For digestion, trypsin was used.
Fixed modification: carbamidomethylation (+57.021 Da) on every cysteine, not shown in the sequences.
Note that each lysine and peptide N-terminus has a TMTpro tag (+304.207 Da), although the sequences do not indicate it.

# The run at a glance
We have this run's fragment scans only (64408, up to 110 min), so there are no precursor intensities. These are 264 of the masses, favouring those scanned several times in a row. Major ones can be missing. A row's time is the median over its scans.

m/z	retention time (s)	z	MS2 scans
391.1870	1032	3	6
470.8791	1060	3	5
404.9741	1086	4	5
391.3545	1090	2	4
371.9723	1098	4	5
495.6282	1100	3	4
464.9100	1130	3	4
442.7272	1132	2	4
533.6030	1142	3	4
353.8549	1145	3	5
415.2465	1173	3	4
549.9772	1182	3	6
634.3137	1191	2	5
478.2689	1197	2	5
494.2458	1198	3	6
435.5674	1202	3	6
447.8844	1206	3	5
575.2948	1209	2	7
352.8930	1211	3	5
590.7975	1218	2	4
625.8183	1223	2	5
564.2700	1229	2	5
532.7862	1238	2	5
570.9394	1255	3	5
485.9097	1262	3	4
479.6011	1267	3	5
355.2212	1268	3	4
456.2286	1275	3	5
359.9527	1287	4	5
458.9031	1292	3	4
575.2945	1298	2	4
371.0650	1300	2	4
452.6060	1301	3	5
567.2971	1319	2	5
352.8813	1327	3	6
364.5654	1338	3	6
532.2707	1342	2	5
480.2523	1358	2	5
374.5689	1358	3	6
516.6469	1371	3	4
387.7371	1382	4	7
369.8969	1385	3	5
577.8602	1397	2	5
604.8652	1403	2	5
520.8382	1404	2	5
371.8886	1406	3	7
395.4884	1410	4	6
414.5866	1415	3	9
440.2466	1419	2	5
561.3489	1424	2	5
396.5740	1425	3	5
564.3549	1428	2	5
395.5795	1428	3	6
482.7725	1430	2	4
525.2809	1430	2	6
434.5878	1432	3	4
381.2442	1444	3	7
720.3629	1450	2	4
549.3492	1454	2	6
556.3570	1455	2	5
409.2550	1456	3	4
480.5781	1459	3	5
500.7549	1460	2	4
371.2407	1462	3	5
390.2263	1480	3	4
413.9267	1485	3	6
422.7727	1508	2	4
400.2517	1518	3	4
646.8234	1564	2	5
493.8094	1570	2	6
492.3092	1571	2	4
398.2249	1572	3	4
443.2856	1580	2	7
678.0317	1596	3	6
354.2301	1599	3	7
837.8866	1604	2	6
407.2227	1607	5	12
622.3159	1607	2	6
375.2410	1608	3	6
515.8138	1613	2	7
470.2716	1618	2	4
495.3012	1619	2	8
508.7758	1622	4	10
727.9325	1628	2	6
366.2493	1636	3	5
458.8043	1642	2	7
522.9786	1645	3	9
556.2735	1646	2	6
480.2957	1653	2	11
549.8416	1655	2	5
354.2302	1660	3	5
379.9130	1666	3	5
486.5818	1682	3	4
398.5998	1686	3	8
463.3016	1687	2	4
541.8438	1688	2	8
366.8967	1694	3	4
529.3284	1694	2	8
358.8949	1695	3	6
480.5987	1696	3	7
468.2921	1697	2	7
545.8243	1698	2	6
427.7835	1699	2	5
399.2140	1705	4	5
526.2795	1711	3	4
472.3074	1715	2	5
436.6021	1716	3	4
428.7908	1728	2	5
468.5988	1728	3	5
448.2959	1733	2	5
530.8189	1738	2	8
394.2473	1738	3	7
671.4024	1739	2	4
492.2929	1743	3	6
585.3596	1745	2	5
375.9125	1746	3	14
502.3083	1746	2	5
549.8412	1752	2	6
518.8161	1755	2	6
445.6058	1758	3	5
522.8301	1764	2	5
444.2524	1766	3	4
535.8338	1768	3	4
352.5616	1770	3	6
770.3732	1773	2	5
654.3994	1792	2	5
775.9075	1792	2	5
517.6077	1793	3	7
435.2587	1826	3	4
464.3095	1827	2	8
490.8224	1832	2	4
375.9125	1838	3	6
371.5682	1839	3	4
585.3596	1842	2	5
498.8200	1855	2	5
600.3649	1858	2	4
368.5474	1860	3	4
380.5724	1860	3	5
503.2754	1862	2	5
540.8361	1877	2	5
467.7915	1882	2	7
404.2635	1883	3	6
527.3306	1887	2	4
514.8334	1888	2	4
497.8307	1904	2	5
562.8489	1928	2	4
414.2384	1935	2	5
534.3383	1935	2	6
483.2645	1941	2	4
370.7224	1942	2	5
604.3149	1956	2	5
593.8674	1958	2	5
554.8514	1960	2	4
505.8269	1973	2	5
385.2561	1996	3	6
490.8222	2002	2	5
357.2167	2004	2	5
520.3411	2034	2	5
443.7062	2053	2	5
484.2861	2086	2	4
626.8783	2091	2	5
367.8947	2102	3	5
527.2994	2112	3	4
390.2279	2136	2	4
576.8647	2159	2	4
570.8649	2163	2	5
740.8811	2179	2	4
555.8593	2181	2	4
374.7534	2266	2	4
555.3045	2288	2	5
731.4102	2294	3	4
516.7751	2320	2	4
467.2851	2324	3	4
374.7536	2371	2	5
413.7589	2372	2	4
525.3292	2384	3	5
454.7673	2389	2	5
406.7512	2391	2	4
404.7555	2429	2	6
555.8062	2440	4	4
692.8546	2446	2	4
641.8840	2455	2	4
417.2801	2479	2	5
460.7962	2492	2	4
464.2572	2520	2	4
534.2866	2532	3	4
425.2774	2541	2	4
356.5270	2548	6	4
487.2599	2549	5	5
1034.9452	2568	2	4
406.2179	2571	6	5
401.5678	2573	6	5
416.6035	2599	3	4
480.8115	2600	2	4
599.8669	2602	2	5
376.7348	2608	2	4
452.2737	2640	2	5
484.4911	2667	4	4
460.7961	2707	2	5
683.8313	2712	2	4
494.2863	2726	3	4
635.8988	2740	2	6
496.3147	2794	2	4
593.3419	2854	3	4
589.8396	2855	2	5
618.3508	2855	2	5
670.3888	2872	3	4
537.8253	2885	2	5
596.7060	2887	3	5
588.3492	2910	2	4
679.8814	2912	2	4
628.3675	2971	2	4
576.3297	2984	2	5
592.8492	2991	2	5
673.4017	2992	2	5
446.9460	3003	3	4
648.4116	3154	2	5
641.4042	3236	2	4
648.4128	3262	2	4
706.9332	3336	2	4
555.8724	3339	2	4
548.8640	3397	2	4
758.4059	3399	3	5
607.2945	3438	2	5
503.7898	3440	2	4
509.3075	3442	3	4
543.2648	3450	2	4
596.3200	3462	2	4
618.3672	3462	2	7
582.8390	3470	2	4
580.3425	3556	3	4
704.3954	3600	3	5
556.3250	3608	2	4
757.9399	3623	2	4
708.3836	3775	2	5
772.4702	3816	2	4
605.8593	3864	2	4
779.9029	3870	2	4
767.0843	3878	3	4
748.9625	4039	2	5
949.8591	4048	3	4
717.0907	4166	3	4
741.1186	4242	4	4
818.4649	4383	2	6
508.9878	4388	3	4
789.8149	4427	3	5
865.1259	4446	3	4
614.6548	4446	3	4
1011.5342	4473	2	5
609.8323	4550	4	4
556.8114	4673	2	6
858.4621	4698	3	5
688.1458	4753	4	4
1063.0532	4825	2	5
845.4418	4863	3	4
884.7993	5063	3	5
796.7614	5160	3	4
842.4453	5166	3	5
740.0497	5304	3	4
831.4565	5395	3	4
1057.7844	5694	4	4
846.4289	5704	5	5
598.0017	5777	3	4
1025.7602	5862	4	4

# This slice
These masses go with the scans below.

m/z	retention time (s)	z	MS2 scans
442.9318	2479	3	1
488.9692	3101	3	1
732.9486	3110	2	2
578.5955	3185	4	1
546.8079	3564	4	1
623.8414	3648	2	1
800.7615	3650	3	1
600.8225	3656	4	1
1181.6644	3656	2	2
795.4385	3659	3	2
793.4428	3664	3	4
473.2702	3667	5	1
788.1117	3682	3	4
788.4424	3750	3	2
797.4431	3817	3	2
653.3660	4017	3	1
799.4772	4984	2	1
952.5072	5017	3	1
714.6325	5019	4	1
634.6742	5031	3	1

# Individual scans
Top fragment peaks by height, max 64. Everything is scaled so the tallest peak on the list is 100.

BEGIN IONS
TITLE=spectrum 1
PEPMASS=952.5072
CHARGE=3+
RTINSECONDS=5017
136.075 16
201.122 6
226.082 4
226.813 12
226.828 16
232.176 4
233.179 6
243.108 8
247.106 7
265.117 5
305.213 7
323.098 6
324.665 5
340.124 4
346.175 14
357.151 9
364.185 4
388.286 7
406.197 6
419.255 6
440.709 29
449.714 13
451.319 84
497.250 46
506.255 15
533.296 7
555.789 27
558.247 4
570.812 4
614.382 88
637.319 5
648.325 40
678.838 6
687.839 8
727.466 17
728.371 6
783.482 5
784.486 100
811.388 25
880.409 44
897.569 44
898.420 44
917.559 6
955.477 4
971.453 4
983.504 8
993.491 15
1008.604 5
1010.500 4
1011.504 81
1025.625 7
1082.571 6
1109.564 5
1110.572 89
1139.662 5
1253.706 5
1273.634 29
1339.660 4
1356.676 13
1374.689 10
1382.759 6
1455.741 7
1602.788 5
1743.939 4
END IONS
Putative IDs: {"NNDYSLVYTVENNQLGLYK": "99%"}
Ions assigned:
* 451.319 = y1
* 614.382 = y2
* 727.466 = y3
* 784.486 = y4
* 897.569 = y5
* 1025.625 = y6
* 1139.662 = y7
* 1253.706 = y8
* 1382.759 = y9
* 419.255 = b1
* 533.296 = b2
* 648.325 = b3
* 811.388 = b4
* 898.420 = b5
* 1011.504 = b6
* 1110.572 = b7
* 1273.634 = b8
* 1374.689 = b9
* 1602.788 = b11
* 1008.604 = y6-NH3
* 880.409 = b5-H2O
* 993.491 = b6-H2O
* 1356.676 = b9-H2O
* 1455.741 = b10-H2O
* 983.504 = a6
* 1082.571 = a7
* 201.122 = internal SL
* 243.108 = internal NQ
* 247.106 = internal YT-H2O
* 265.117 = internal YT
* 346.175 = internal YSL-H2O
* 357.151 = internal NNQ
* 364.185 = internal YSL
* 136.075 = imm(Y)
* 305.213 = whole tag

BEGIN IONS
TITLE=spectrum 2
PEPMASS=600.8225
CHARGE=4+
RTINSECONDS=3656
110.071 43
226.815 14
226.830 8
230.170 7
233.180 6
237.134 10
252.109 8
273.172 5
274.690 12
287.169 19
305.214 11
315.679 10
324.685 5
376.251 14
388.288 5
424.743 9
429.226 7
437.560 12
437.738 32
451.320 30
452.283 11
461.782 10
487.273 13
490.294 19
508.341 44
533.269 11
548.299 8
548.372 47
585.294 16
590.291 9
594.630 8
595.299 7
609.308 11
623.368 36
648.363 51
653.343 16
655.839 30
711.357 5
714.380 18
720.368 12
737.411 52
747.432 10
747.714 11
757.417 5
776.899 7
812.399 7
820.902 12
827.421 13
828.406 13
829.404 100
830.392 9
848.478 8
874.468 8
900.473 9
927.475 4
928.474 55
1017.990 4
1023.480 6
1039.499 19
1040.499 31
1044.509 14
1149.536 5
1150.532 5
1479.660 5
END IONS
Putative IDs: {"ANTGVTLEPINSQNAPK and a calcium ion in place of two protons (+37.947 Da), position not fixed by the fragments": "90%"}
Ions assigned:
* 451.320 = y1
* 548.372 = y2
* 274.690 = y2++
* 776.899 = y11++
* 827.421 = y12++
* 376.251 = b1
* 490.294 = b2
* 648.363 = b4
* 747.432 = b5
* 848.478 = b6
* 711.357 = y10-H2O++
* 305.214 = whole tag

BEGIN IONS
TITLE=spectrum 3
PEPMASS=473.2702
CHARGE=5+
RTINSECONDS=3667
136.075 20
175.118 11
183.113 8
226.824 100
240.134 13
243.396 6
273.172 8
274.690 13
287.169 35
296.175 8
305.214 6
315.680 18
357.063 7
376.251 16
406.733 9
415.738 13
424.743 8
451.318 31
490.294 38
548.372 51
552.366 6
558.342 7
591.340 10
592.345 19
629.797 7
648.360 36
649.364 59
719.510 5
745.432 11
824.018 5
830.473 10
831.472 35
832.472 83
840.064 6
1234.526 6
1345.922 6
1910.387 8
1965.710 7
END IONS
Against scan 2, this peptide measures about 37.95 Da lighter. The peaks in common include scan 2's b1, b2, b4, y1, y2 and y2++.
Putative IDs: {"ANTGVTLEPINSQNAPK": "90%"}
Ions assigned:
* 451.318 = y1
* 548.372 = y2
* 274.690 = y2++
* 376.251 = b1
* 490.294 = b2
* 591.340 = b3
* 648.360 = b4
* 830.473 = b6-H2O
* 305.214 = whole tag

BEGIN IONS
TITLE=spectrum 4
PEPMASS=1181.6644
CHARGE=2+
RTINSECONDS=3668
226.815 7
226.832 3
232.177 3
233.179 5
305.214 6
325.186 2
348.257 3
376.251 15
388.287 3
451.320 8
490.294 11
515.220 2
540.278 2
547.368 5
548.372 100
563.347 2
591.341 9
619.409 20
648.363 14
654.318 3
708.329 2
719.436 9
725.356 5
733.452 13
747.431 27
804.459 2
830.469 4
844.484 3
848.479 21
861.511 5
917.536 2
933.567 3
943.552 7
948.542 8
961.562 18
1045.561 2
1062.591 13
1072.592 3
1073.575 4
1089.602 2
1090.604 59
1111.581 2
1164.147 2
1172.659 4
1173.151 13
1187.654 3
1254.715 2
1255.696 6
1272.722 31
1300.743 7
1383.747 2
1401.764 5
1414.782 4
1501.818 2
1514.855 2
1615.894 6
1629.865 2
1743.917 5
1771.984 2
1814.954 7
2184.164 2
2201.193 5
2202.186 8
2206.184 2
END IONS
The same neutral mass as scan 3, at another charge and at about the same time. Recurring here: scan 3's b1, b2, b3, b4, y1 and y2.
Putative IDs: {"ANTGVTLEPINSQNAPK": "99%"}
Ions assigned:
* 451.320 = y1
* 548.372 = y2
* 619.409 = y3
* 733.452 = y4
* 861.511 = y5
* 948.542 = y6
* 1062.591 = y7
* 1272.722 = y9
* 1401.764 = y10
* 1514.855 = y11
* 1615.894 = y12
* 1771.984 = y14
* 376.251 = b1
* 490.294 = b2
* 591.341 = b3
* 648.363 = b4
* 747.431 = b5
* 848.479 = b6
* 961.562 = b7
* 1090.604 = b8
* 1187.654 = b9
* 1300.743 = b10
* 1414.782 = b11
* 1501.818 = b12
* 1629.865 = b13
* 1743.917 = b14
* 1814.954 = b15
* 844.484 = y5-NH3
* 1045.561 = y7-NH3
* 1254.715 = y9-H2O
* 1255.696 = y9-NH3
* 1383.747 = y10-H2O
* 830.469 = b6-H2O
* 943.552 = b7-H2O
* 1072.592 = b8-H2O
* 1073.575 = b8-NH3
* 348.257 = a1
* 563.347 = a3
* 719.436 = a5
* 933.567 = a7
* 1172.659 = precursor-H2O++
* 1173.151 = precursor-NH3++
* 325.186 = internal PIN
* 540.278 = internal PINSQ
* 654.318 = internal PINSQN
* 305.214 = whole tag

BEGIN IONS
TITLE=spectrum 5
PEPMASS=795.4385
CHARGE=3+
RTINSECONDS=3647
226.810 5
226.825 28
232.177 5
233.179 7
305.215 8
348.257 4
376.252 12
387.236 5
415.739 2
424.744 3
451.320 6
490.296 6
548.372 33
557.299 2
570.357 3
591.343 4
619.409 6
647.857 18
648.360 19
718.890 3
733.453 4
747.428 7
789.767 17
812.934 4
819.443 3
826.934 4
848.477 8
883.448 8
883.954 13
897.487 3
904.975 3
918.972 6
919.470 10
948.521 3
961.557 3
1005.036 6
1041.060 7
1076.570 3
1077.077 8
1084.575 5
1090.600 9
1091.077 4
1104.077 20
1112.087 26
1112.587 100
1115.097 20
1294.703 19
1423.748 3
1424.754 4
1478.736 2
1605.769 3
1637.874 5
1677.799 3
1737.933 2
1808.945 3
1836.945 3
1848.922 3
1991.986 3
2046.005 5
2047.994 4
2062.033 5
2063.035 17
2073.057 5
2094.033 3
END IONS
Putative IDs: none found

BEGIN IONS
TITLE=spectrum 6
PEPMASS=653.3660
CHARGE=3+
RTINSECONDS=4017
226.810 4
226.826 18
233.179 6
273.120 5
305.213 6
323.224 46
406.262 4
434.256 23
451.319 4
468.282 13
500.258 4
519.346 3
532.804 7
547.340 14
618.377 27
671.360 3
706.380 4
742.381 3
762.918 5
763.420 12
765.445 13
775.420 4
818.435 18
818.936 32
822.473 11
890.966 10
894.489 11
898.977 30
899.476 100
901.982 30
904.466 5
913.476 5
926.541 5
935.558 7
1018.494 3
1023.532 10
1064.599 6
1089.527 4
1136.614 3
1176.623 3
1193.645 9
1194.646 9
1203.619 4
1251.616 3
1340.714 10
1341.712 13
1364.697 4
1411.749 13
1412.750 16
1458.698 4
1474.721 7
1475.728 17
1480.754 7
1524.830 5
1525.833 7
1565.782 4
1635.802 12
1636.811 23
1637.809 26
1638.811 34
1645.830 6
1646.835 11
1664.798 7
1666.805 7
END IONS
Putative IDs: no reliable match

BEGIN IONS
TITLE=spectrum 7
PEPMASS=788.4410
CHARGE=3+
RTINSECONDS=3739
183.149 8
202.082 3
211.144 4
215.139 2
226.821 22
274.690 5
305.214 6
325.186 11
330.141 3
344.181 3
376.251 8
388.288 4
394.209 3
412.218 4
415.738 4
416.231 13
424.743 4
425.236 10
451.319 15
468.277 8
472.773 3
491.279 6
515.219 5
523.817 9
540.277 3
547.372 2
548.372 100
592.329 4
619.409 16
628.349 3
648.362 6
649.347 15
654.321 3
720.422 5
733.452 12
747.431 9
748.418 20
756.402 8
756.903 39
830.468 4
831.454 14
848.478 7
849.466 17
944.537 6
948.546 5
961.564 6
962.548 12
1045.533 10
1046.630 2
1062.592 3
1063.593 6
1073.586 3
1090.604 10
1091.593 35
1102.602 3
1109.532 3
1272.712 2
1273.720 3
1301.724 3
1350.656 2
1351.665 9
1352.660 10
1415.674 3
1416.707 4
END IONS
Relative to scan 3, this peptide measures about 0.99 Da heavier. Recurring here: that scan's b1, y1, y2 and y2++. Shifted by that mass: scan 3's b2 to 491.279, b3 to 592.329, b4 to 649.347.
Putative IDs: {"AN[Deamidated]TGVTLEPINSQNAPK": "99%"}
Ions assigned:
* 451.319 = y1
* 548.372 = y2
* 274.690 = y2++
* 619.409 = y3
* 733.452 = y4
* 948.546 = y6
* 1062.592 = y7
* 1272.712 = y9
* 376.251 = b1
* 491.279 = b2
* 592.329 = b3
* 649.347 = b4
* 748.418 = b5
* 849.466 = b6
* 962.548 = b7
* 1091.593 = b8
* 1301.724 = b10
* 628.349 = y9-NH3++
* 831.454 = b6-H2O
* 944.537 = b7-H2O
* 1073.586 = b8-H2O
* 720.422 = a5
* 1063.593 = a8
* 183.149 = internal PI-CO
* 202.082 = internal NS
* 211.144 = internal PI
* 215.139 = internal TL
* 325.186 = internal PIN
* 330.141 = internal NSQ
* 344.181 = internal TLE
* 412.218 = internal PINS
* 540.277 = internal PINSQ
* 654.321 = internal PINSQN
* 305.214 = whole tag
* 1273.720 = y9 iso1

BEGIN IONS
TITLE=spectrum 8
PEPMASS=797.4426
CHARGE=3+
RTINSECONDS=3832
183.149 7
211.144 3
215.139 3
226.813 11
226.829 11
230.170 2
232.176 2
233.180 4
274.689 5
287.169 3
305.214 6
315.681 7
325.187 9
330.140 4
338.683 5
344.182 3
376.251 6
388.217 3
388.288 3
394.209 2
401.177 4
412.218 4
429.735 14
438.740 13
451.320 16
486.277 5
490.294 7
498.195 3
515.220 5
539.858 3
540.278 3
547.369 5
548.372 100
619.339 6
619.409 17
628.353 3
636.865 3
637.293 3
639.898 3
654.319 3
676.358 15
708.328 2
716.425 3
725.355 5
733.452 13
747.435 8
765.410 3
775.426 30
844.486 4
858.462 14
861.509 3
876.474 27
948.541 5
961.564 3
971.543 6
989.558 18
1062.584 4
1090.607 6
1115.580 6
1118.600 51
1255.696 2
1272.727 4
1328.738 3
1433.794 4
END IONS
Compared with scan 3, the neutral mass is about 27.99 Da heavier. The peaks in common include that scan's b1, b2, y1, y2 and y2++. Moved by the same mass: that scan's b3 to 619.339, b4 to 676.358.
Putative IDs: {"ANT[Formyl]GVTLEPINSQNAPK": "90%"}
Ions assigned:
* 451.320 = y1
* 548.372 = y2
* 274.689 = y2++
* 619.409 = y3
* 733.452 = y4
* 861.509 = y5
* 948.541 = y6
* 1062.584 = y7
* 1272.727 = y9
* 636.865 = y9++
* 376.251 = b1
* 490.294 = b2
* 619.339 = b3
* 676.358 = b4
* 775.426 = b5
* 876.474 = b6
* 989.558 = b7
* 1118.600 = b8
* 1328.738 = b10
* 716.425 = y4-NH3
* 844.486 = y5-NH3
* 1255.696 = y9-NH3
* 628.353 = y9-NH3++
* 858.462 = b6-H2O
* 971.543 = b7-H2O
* 747.435 = a5
* 961.564 = a7
* 1090.607 = a8
* 183.149 = internal PI-CO
* 211.144 = internal PI
* 215.139 = internal TL
* 325.187 = internal PIN
* 330.140 = internal NSQ
* 344.182 = internal TLE
* 401.177 = internal SQNA
* 412.218 = internal PINS
* 540.278 = internal PINSQ
* 654.319 = internal PINSQN
* 305.214 = whole tag

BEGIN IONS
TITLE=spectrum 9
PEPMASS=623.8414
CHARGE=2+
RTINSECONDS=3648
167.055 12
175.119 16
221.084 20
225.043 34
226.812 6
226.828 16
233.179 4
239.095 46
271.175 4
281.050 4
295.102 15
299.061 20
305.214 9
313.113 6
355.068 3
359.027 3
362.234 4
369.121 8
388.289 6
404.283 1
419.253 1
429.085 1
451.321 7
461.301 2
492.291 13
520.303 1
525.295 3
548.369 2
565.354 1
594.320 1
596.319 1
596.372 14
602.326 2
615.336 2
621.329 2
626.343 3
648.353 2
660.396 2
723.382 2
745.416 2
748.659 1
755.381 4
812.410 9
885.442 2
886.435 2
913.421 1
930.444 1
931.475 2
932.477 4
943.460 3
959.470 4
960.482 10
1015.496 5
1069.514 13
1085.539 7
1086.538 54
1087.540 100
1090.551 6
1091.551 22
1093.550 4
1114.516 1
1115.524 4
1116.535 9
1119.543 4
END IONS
Putative IDs: {"GYTEGFLR": "90%"}
Ions assigned:
* 175.119 = y1
* 492.291 = y4
* 621.329 = y5
* 885.442 = y7
* 362.234 = b1
* 525.295 = b2
* 626.343 = b3
* 755.381 = b4
* 812.410 = b5
* 959.470 = b6
* 271.175 = y2-NH3
* 931.475 = a6
* 615.336 = precursor-NH3++
* 305.214 = whole tag

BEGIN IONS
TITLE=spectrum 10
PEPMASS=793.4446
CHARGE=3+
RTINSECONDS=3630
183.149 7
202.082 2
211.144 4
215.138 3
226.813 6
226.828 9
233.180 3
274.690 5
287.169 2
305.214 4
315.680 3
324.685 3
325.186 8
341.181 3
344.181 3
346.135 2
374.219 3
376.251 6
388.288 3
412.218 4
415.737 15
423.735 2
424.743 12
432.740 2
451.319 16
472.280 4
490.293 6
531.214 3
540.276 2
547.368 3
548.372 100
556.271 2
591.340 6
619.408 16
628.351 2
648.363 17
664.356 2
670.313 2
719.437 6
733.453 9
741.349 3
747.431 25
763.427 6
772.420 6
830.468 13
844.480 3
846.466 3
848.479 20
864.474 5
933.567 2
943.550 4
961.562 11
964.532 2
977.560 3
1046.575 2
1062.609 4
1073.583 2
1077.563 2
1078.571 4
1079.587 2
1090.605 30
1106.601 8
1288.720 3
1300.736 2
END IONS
Putative IDs: unknown

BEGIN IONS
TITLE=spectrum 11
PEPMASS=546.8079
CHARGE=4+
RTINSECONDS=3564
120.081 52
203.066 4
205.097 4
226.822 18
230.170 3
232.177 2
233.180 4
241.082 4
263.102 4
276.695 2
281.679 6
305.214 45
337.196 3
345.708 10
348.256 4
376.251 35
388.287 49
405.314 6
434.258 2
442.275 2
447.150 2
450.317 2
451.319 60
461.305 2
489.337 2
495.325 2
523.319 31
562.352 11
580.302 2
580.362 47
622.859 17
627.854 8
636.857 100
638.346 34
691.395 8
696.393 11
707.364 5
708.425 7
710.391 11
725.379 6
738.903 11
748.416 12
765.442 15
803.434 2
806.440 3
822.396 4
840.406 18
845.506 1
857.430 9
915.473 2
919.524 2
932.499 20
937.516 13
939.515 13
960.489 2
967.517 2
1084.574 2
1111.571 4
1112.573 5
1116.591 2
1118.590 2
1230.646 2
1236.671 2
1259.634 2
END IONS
Putative IDs: {"AFDSDKFGQEK": "99%"}
Ions assigned:
* 451.319 = y1
* 580.362 = y2
* 708.425 = y3
* 765.442 = y4
* 376.251 = b1
* 523.319 = b2
* 638.346 = b3
* 725.379 = b4
* 840.406 = b5
* 636.857 = b6++
* 710.391 = b7++
* 738.903 = b8++
* 562.352 = y2-H2O
* 281.679 = y2-H2O++
* 691.395 = y3-NH3
* 345.708 = y3-H2O++
* 748.416 = y4-NH3
* 707.364 = b4-H2O
* 822.396 = b5-H2O
* 627.854 = b6-H2O++
* 348.256 = a1
* 495.325 = a2
* 203.066 = internal DS
* 205.097 = internal FG
* 263.102 = internal FD
* 120.081 = imm(F)
* 305.214 = whole tag

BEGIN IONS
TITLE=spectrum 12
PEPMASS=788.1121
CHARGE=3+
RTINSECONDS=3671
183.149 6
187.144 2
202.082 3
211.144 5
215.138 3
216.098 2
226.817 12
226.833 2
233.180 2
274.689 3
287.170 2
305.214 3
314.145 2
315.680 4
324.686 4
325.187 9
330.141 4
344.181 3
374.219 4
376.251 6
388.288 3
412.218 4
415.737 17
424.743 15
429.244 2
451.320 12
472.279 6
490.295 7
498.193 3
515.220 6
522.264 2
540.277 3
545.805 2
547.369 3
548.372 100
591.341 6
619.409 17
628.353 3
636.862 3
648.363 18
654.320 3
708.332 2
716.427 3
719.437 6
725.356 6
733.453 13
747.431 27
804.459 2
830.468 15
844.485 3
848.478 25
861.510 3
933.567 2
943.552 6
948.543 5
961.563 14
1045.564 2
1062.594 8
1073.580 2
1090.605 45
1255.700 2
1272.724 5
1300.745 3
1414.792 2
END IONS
The same neutral mass as scan 3, at another charge and at about the same time. The peaks in common include that scan's b1, b2, b3, b4, y1, y2 and y2++.
Putative IDs: {"ANTGVTLEPINSQNAPK": "99%"}
Ions assigned:
* 451.320 = y1
* 548.372 = y2
* 274.689 = y2++
* 619.409 = y3
* 733.453 = y4
* 861.510 = y5
* 948.543 = y6
* 1062.594 = y7
* 1272.724 = y9
* 636.862 = y9++
* 376.251 = b1
* 490.295 = b2
* 591.341 = b3
* 648.363 = b4
* 747.431 = b5
* 848.478 = b6
* 961.563 = b7
* 1090.605 = b8
* 1300.745 = b10
* 1414.792 = b11
* 716.427 = y4-NH3
* 844.485 = y5-NH3
* 1045.564 = y7-NH3
* 1255.700 = y9-NH3
* 628.353 = y9-NH3++
* 472.279 = b2-H2O
* 830.468 = b6-H2O
* 943.552 = b7-H2O
* 1073.580 = b8-NH3
* 719.437 = a5
* 933.567 = a7
* 183.149 = internal PI-CO
* 187.144 = internal TL-CO
* 202.082 = internal NS
* 211.144 = internal PI
* 215.138 = internal TL
* 216.098 = internal NT
* 314.145 = internal QNA
* 325.187 = internal PIN
* 330.141 = internal NSQ
* 344.181 = internal TLE
* 412.218 = internal PINS
* 540.277 = internal PINSQ
* 654.320 = internal PINSQN
* 305.214 = whole tag

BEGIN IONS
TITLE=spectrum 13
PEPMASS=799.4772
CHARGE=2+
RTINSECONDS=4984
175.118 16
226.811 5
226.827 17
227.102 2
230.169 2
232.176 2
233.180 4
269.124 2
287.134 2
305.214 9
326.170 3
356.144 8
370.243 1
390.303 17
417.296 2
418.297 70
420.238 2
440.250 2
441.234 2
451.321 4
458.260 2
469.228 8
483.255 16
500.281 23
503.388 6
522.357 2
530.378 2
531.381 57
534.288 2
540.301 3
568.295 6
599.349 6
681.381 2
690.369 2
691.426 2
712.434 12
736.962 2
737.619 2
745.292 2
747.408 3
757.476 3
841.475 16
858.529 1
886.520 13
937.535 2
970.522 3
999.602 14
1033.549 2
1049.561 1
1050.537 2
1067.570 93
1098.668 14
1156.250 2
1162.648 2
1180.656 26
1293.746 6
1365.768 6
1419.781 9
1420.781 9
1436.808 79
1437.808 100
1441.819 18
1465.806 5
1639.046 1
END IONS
Putative IDs: {"LIPEELVPVQ[Deamidated]R": "99%"}
Ions assigned:
* 175.118 = y1
* 500.281 = y4
* 599.349 = y5
* 712.434 = y6
* 841.475 = y7
* 970.522 = y8
* 1067.570 = y9
* 534.288 = y9++
* 1180.656 = y10
* 418.297 = b1
* 531.381 = b2
* 757.476 = b4
* 886.520 = b5
* 999.602 = b6
* 1098.668 = b7
* 287.134 = y2-NH3
* 483.255 = y4-NH3
* 1049.561 = y9-H2O
* 1050.537 = y9-NH3
* 1162.648 = y10-H2O
* 390.303 = a1
* 503.388 = a2
* 858.529 = a5
* 227.102 = internal PE
* 326.170 = internal PVQ[Deamidated]
* 356.144 = internal PEE
* 469.228 = internal IPEE
* 568.295 = internal PEELV
* 305.214 = whole tag

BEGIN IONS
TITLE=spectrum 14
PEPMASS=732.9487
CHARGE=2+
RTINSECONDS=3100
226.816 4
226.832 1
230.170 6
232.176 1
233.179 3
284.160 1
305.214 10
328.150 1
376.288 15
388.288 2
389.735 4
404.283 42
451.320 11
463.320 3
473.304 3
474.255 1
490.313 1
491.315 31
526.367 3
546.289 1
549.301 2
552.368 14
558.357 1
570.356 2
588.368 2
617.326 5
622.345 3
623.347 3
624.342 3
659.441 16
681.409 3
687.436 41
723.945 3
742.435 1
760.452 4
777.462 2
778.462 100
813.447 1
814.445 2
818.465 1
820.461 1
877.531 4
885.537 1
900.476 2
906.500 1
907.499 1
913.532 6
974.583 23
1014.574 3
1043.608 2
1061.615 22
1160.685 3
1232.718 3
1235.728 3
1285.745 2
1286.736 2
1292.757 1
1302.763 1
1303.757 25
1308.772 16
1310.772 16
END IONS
Putative IDs: {"VSPVPETK": "99%"}
Ions assigned:
* 451.320 = y1
* 552.368 = y2
* 681.409 = y3
* 778.462 = y4
* 389.735 = y4++
* 877.531 = y5
* 974.583 = y6
* 1061.615 = y7
* 404.283 = b1
* 491.315 = b2
* 588.368 = b3
* 687.436 = b4
* 913.532 = b6
* 1014.574 = b7
* 760.452 = y4-H2O
* 1043.608 = y7-H2O
* 473.304 = b2-H2O
* 570.356 = b3-H2O
* 376.288 = a1
* 463.320 = a2
* 659.441 = a4
* 885.537 = a6
* 723.945 = precursor-H2O++
* 284.160 = internal SPV
* 328.150 = internal PET
* 305.214 = whole tag

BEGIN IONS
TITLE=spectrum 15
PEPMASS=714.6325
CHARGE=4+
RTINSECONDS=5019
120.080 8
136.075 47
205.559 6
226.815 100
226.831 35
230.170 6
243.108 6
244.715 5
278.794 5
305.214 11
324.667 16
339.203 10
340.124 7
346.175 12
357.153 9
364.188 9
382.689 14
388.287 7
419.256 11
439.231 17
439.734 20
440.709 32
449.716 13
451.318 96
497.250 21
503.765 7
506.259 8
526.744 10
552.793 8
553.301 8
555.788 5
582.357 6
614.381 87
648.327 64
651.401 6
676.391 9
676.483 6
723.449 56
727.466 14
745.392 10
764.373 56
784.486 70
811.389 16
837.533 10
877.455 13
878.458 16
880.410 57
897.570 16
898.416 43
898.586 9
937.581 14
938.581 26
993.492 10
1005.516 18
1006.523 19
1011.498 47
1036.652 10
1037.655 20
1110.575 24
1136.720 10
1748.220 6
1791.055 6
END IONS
Same neutral mass as scan 1, in a different charge state and at about the same time. Recurring here: scan 1's b5, b6, b7, y1, y2, y3, y4 and y5.
Putative IDs: {"NNDYSLVYTVENNQLGLYK": "99%"}
Ions assigned:
* 451.318 = y1
* 614.381 = y2
* 727.466 = y3
* 784.486 = y4
* 897.570 = y5
* 419.256 = b1
* 648.327 = b3
* 811.389 = b4
* 898.416 = b5
* 1011.498 = b6
* 1110.575 = b7
* 880.410 = b5-H2O
* 993.492 = b6-H2O
* 243.108 = internal NQ
* 346.175 = internal YSL-H2O
* 357.153 = internal NNQ
* 364.188 = internal YSL
* 136.075 = imm(Y)
* 305.214 = whole tag
Further peaks fit a co-eluting peptide: ESGADIQVVTLPVAAIPR (3+, m/z 714.08): y7 723.449, b5 764.373, b6 877.455, y9 937.581, b7 1005.516, y10 1036.652

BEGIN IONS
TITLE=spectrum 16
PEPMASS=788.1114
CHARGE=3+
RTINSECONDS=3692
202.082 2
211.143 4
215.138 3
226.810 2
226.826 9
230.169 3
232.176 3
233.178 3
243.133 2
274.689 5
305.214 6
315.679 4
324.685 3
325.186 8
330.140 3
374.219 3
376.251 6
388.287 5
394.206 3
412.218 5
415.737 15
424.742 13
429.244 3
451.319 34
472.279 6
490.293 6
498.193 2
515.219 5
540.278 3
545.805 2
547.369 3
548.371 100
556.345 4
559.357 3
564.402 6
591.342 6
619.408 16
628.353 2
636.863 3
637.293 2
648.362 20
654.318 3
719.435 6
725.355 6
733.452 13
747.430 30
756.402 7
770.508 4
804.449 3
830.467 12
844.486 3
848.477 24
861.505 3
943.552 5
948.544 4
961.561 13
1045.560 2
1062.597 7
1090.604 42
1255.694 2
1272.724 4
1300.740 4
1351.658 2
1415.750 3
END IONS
The same neutral mass as scan 4, at another charge and at about the same time. The peaks in common include scan 4's b10, y1, y2, y3, y4, y5, y6 and y9.
Putative IDs: {"ANTGVTLEPINSQNAPK": "99%"}
Ions assigned:
* 451.319 = y1
* 548.371 = y2
* 274.689 = y2++
* 619.408 = y3
* 733.452 = y4
* 861.505 = y5
* 948.544 = y6
* 1272.724 = y9
* 636.863 = y9++
* 376.251 = b1
* 490.293 = b2
* 591.342 = b3
* 648.362 = b4
* 747.430 = b5
* 848.477 = b6
* 961.561 = b7
* 1090.604 = b8
* 1300.740 = b10
* 844.486 = y5-NH3
* 1045.560 = y7-NH3
* 1255.694 = y9-NH3
* 628.353 = y9-NH3++
* 472.279 = b2-H2O
* 830.467 = b6-H2O
* 943.552 = b7-H2O
* 719.435 = a5
* 202.082 = internal NS
* 211.143 = internal PI
* 215.138 = internal TL
* 243.133 = internal LE
* 325.186 = internal PIN
* 330.140 = internal NSQ
* 412.218 = internal PINS
* 540.278 = internal PINSQ
* 654.318 = internal PINSQN
* 305.214 = whole tag

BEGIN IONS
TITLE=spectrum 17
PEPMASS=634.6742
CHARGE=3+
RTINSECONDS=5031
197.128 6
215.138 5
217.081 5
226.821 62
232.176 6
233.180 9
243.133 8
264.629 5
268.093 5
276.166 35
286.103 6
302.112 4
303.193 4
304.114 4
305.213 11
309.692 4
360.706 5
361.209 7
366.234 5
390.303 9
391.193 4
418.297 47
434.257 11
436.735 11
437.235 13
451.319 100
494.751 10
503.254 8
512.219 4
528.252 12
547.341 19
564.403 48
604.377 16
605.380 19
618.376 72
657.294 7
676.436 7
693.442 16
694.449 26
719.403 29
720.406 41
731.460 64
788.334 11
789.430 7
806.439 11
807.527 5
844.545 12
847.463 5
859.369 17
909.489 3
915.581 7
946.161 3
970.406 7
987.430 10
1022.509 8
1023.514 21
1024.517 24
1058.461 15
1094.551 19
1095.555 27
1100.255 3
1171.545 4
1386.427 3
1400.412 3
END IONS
Putative IDs: {"ELALLAQAMEHDTR": "99%"}
Ions assigned:
* 276.166 = y2
* 391.193 = y3
* 528.252 = y4
* 264.629 = y4++
* 657.294 = y5
* 788.334 = y6
* 859.369 = y7
* 987.430 = y8
* 1058.461 = y9
* 1171.545 = y10
* 434.257 = b1
* 547.341 = b2
* 618.376 = b3
* 731.460 = b4
* 844.545 = b5
* 915.581 = b6
* 970.406 = y8-NH3
* 305.213 = whole tag
Further peaks fit a co-eluting peptide: IWDSTDALELK (3+, m/z 633.70): y1 451.319, y2 564.403, b2 604.377, y3 693.442, b3 719.403, b4 806.439, b6 1022.509

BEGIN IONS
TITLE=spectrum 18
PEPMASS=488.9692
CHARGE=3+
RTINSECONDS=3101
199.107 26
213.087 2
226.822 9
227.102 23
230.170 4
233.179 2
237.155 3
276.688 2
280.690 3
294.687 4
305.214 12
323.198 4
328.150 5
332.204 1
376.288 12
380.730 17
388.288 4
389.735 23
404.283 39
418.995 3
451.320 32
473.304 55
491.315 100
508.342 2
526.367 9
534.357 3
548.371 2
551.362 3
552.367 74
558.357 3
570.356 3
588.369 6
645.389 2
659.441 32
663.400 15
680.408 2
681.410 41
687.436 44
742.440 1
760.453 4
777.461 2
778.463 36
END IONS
Same neutral mass as scan 14, in a different charge state and at about the same time. The peaks in common include scan 14's b2, b3, b4, y1, y2, y3, y4 and y4++.
Putative IDs: {"VSPVPETK": "99%"}
Ions assigned:
* 451.320 = y1
* 552.367 = y2
* 276.688 = y2++
* 681.410 = y3
* 778.463 = y4
* 389.735 = y4++
* 404.283 = b1
* 491.315 = b2
* 588.369 = b3
* 687.436 = b4
* 534.357 = y2-H2O
* 663.400 = y3-H2O
* 332.204 = y3-H2O++
* 760.453 = y4-H2O
* 380.730 = y4-H2O++
* 473.304 = b2-H2O
* 570.356 = b3-H2O
* 376.288 = a1
* 659.441 = a4
* 199.107 = internal PE-CO
* 227.102 = internal PE
* 328.150 = internal PET
* 305.214 = whole tag

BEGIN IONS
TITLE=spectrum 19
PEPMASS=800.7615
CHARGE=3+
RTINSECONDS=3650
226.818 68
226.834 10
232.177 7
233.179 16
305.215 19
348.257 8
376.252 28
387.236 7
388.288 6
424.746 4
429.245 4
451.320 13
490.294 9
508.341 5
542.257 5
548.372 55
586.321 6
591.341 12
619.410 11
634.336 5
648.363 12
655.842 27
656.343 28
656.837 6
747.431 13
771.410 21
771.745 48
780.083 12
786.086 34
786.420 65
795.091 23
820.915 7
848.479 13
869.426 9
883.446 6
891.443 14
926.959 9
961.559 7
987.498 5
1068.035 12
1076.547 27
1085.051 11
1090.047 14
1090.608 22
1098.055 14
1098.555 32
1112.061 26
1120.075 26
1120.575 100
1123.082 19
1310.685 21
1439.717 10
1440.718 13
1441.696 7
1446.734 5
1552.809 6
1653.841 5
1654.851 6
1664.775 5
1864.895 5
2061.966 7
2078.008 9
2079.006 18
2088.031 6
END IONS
Same neutral mass and time as scan 2, whose b2, b4, b5, b6 and y2 are here too. So it is probably the same peptide, although on its own this scan gives no match.
Putative IDs: none found

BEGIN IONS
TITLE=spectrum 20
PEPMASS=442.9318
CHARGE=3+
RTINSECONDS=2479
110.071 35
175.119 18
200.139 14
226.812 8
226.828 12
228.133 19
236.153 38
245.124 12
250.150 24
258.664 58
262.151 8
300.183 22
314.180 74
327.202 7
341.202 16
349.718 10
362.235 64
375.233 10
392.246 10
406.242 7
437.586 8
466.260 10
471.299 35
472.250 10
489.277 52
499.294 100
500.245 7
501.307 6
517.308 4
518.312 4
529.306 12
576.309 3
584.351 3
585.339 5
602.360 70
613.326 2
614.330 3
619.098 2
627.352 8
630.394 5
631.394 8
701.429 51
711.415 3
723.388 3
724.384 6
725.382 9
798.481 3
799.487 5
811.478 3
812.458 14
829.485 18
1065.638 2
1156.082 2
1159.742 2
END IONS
Putative IDs: {"SHPALTQLR": "99%"}
Ions assigned:
* 175.119 = y1
* 517.308 = y4
* 630.394 = y5
* 701.429 = y6
* 798.481 = y7
* 392.246 = b1
* 529.306 = b2
* 499.294 = y4-H2O
* 250.150 = y4-H2O++
* 501.307 = a2
* 110.071 = imm(H)

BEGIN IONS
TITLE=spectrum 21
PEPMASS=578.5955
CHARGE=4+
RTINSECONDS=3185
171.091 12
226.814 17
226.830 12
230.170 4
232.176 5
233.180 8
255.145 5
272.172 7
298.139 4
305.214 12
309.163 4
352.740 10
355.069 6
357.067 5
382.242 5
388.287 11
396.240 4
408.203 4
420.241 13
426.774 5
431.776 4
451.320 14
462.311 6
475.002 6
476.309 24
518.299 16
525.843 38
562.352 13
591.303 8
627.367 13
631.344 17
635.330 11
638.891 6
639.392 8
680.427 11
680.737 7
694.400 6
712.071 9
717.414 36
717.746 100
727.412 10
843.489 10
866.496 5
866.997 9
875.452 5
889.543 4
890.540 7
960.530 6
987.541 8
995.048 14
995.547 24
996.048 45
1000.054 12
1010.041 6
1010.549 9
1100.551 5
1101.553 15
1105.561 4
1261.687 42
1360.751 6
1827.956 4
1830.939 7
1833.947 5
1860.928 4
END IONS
Putative IDs: {"DKVVPEAMEKPR": "99%"}
Ions assigned:
* 272.172 = y2
* 352.740 = y3++
* 518.299 = y6++
* 1261.687 = y8
* 631.344 = y8++
* 1360.751 = y9
* 420.241 = b1
* 426.774 = b2++
* 476.309 = b3++
* 525.843 = b4++
* 638.891 = b6++
* 680.737 = b10+++
* 255.145 = y2-NH3
* 298.139 = internal PEA
* 305.214 = whole tag
* 639.392 = b6++ iso1

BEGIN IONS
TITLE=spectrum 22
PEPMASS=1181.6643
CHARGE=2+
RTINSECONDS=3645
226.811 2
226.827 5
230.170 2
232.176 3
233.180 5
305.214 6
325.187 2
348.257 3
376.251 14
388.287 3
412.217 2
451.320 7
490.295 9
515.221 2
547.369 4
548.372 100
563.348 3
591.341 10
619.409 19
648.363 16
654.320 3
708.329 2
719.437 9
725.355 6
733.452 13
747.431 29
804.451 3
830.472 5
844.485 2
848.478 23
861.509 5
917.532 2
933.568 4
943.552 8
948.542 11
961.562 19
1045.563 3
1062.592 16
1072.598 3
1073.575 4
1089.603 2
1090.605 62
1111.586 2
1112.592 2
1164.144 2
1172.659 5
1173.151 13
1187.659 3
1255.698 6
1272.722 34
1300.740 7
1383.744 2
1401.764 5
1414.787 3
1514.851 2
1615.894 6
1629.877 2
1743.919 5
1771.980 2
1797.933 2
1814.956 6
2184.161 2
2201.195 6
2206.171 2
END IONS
Same precursor as scan 4 and at about the same time. The peaks in common include scan 4's y5, y6, y7, y9, y10, y11, y12 and y14.
Putative IDs: {"ANTGVTLEPINSQNAPK": "99%"}
Ions assigned:
* 451.320 = y1
* 548.372 = y2
* 619.409 = y3
* 733.452 = y4
* 861.509 = y5
* 948.542 = y6
* 1062.592 = y7
* 1272.722 = y9
* 1401.764 = y10
* 1514.851 = y11
* 1615.894 = y12
* 1771.980 = y14
* 376.251 = b1
* 490.295 = b2
* 591.341 = b3
* 648.363 = b4
* 747.431 = b5
* 848.478 = b6
* 961.562 = b7
* 1090.605 = b8
* 1187.659 = b9
* 1300.740 = b10
* 1414.787 = b11
* 1629.877 = b13
* 1743.919 = b14
* 1814.956 = b15
* 844.485 = y5-NH3
* 1045.563 = y7-NH3
* 1255.698 = y9-NH3
* 1383.744 = y10-H2O
* 830.472 = b6-H2O
* 943.552 = b7-H2O
* 1072.598 = b8-H2O
* 1073.575 = b8-NH3
* 1797.933 = b15-NH3
* 348.257 = a1
* 563.348 = a3
* 719.437 = a5
* 933.568 = a7
* 1172.659 = precursor-H2O++
* 1173.151 = precursor-NH3++
* 325.187 = internal PIN
* 412.217 = internal PINS
* 654.320 = internal PINSQN
* 305.214 = whole tag

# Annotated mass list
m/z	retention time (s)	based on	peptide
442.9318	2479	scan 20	SHPALTQLR
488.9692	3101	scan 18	VSPVPETK
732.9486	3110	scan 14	VSPVPETK
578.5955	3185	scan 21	DKVVPEAMEKPR
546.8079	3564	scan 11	AFDSDKFGQEK
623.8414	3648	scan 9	GYTEGFLR
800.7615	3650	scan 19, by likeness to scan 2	ANTGVTLEPINSQNAPK + a calcium ion in place of two protons (+37.947 Da) (site open)
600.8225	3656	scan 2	ANTGVTLEPINSQNAPK and a calcium ion in place of two protons (+37.947 Da), position not fixed by the fragments
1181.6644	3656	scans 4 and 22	ANTGVTLEPINSQNAPK
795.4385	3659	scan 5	unassigned
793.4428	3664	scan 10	unassigned
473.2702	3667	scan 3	ANTGVTLEPINSQNAPK
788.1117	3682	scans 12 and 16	ANTGVTLEPINSQNAPK
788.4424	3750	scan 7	AN[Deamidated]TGVTLEPINSQNAPK
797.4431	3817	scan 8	ANT[Formyl]GVTLEPINSQNAPK
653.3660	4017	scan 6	unassigned
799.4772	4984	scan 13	LIPEELVPVQ[Deamidated]R
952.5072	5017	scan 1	NNDYSLVYTVENNQLGLYK
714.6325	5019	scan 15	NNDYSLVYTVENNQLGLYK
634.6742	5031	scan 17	ELALLAQAMEHDTR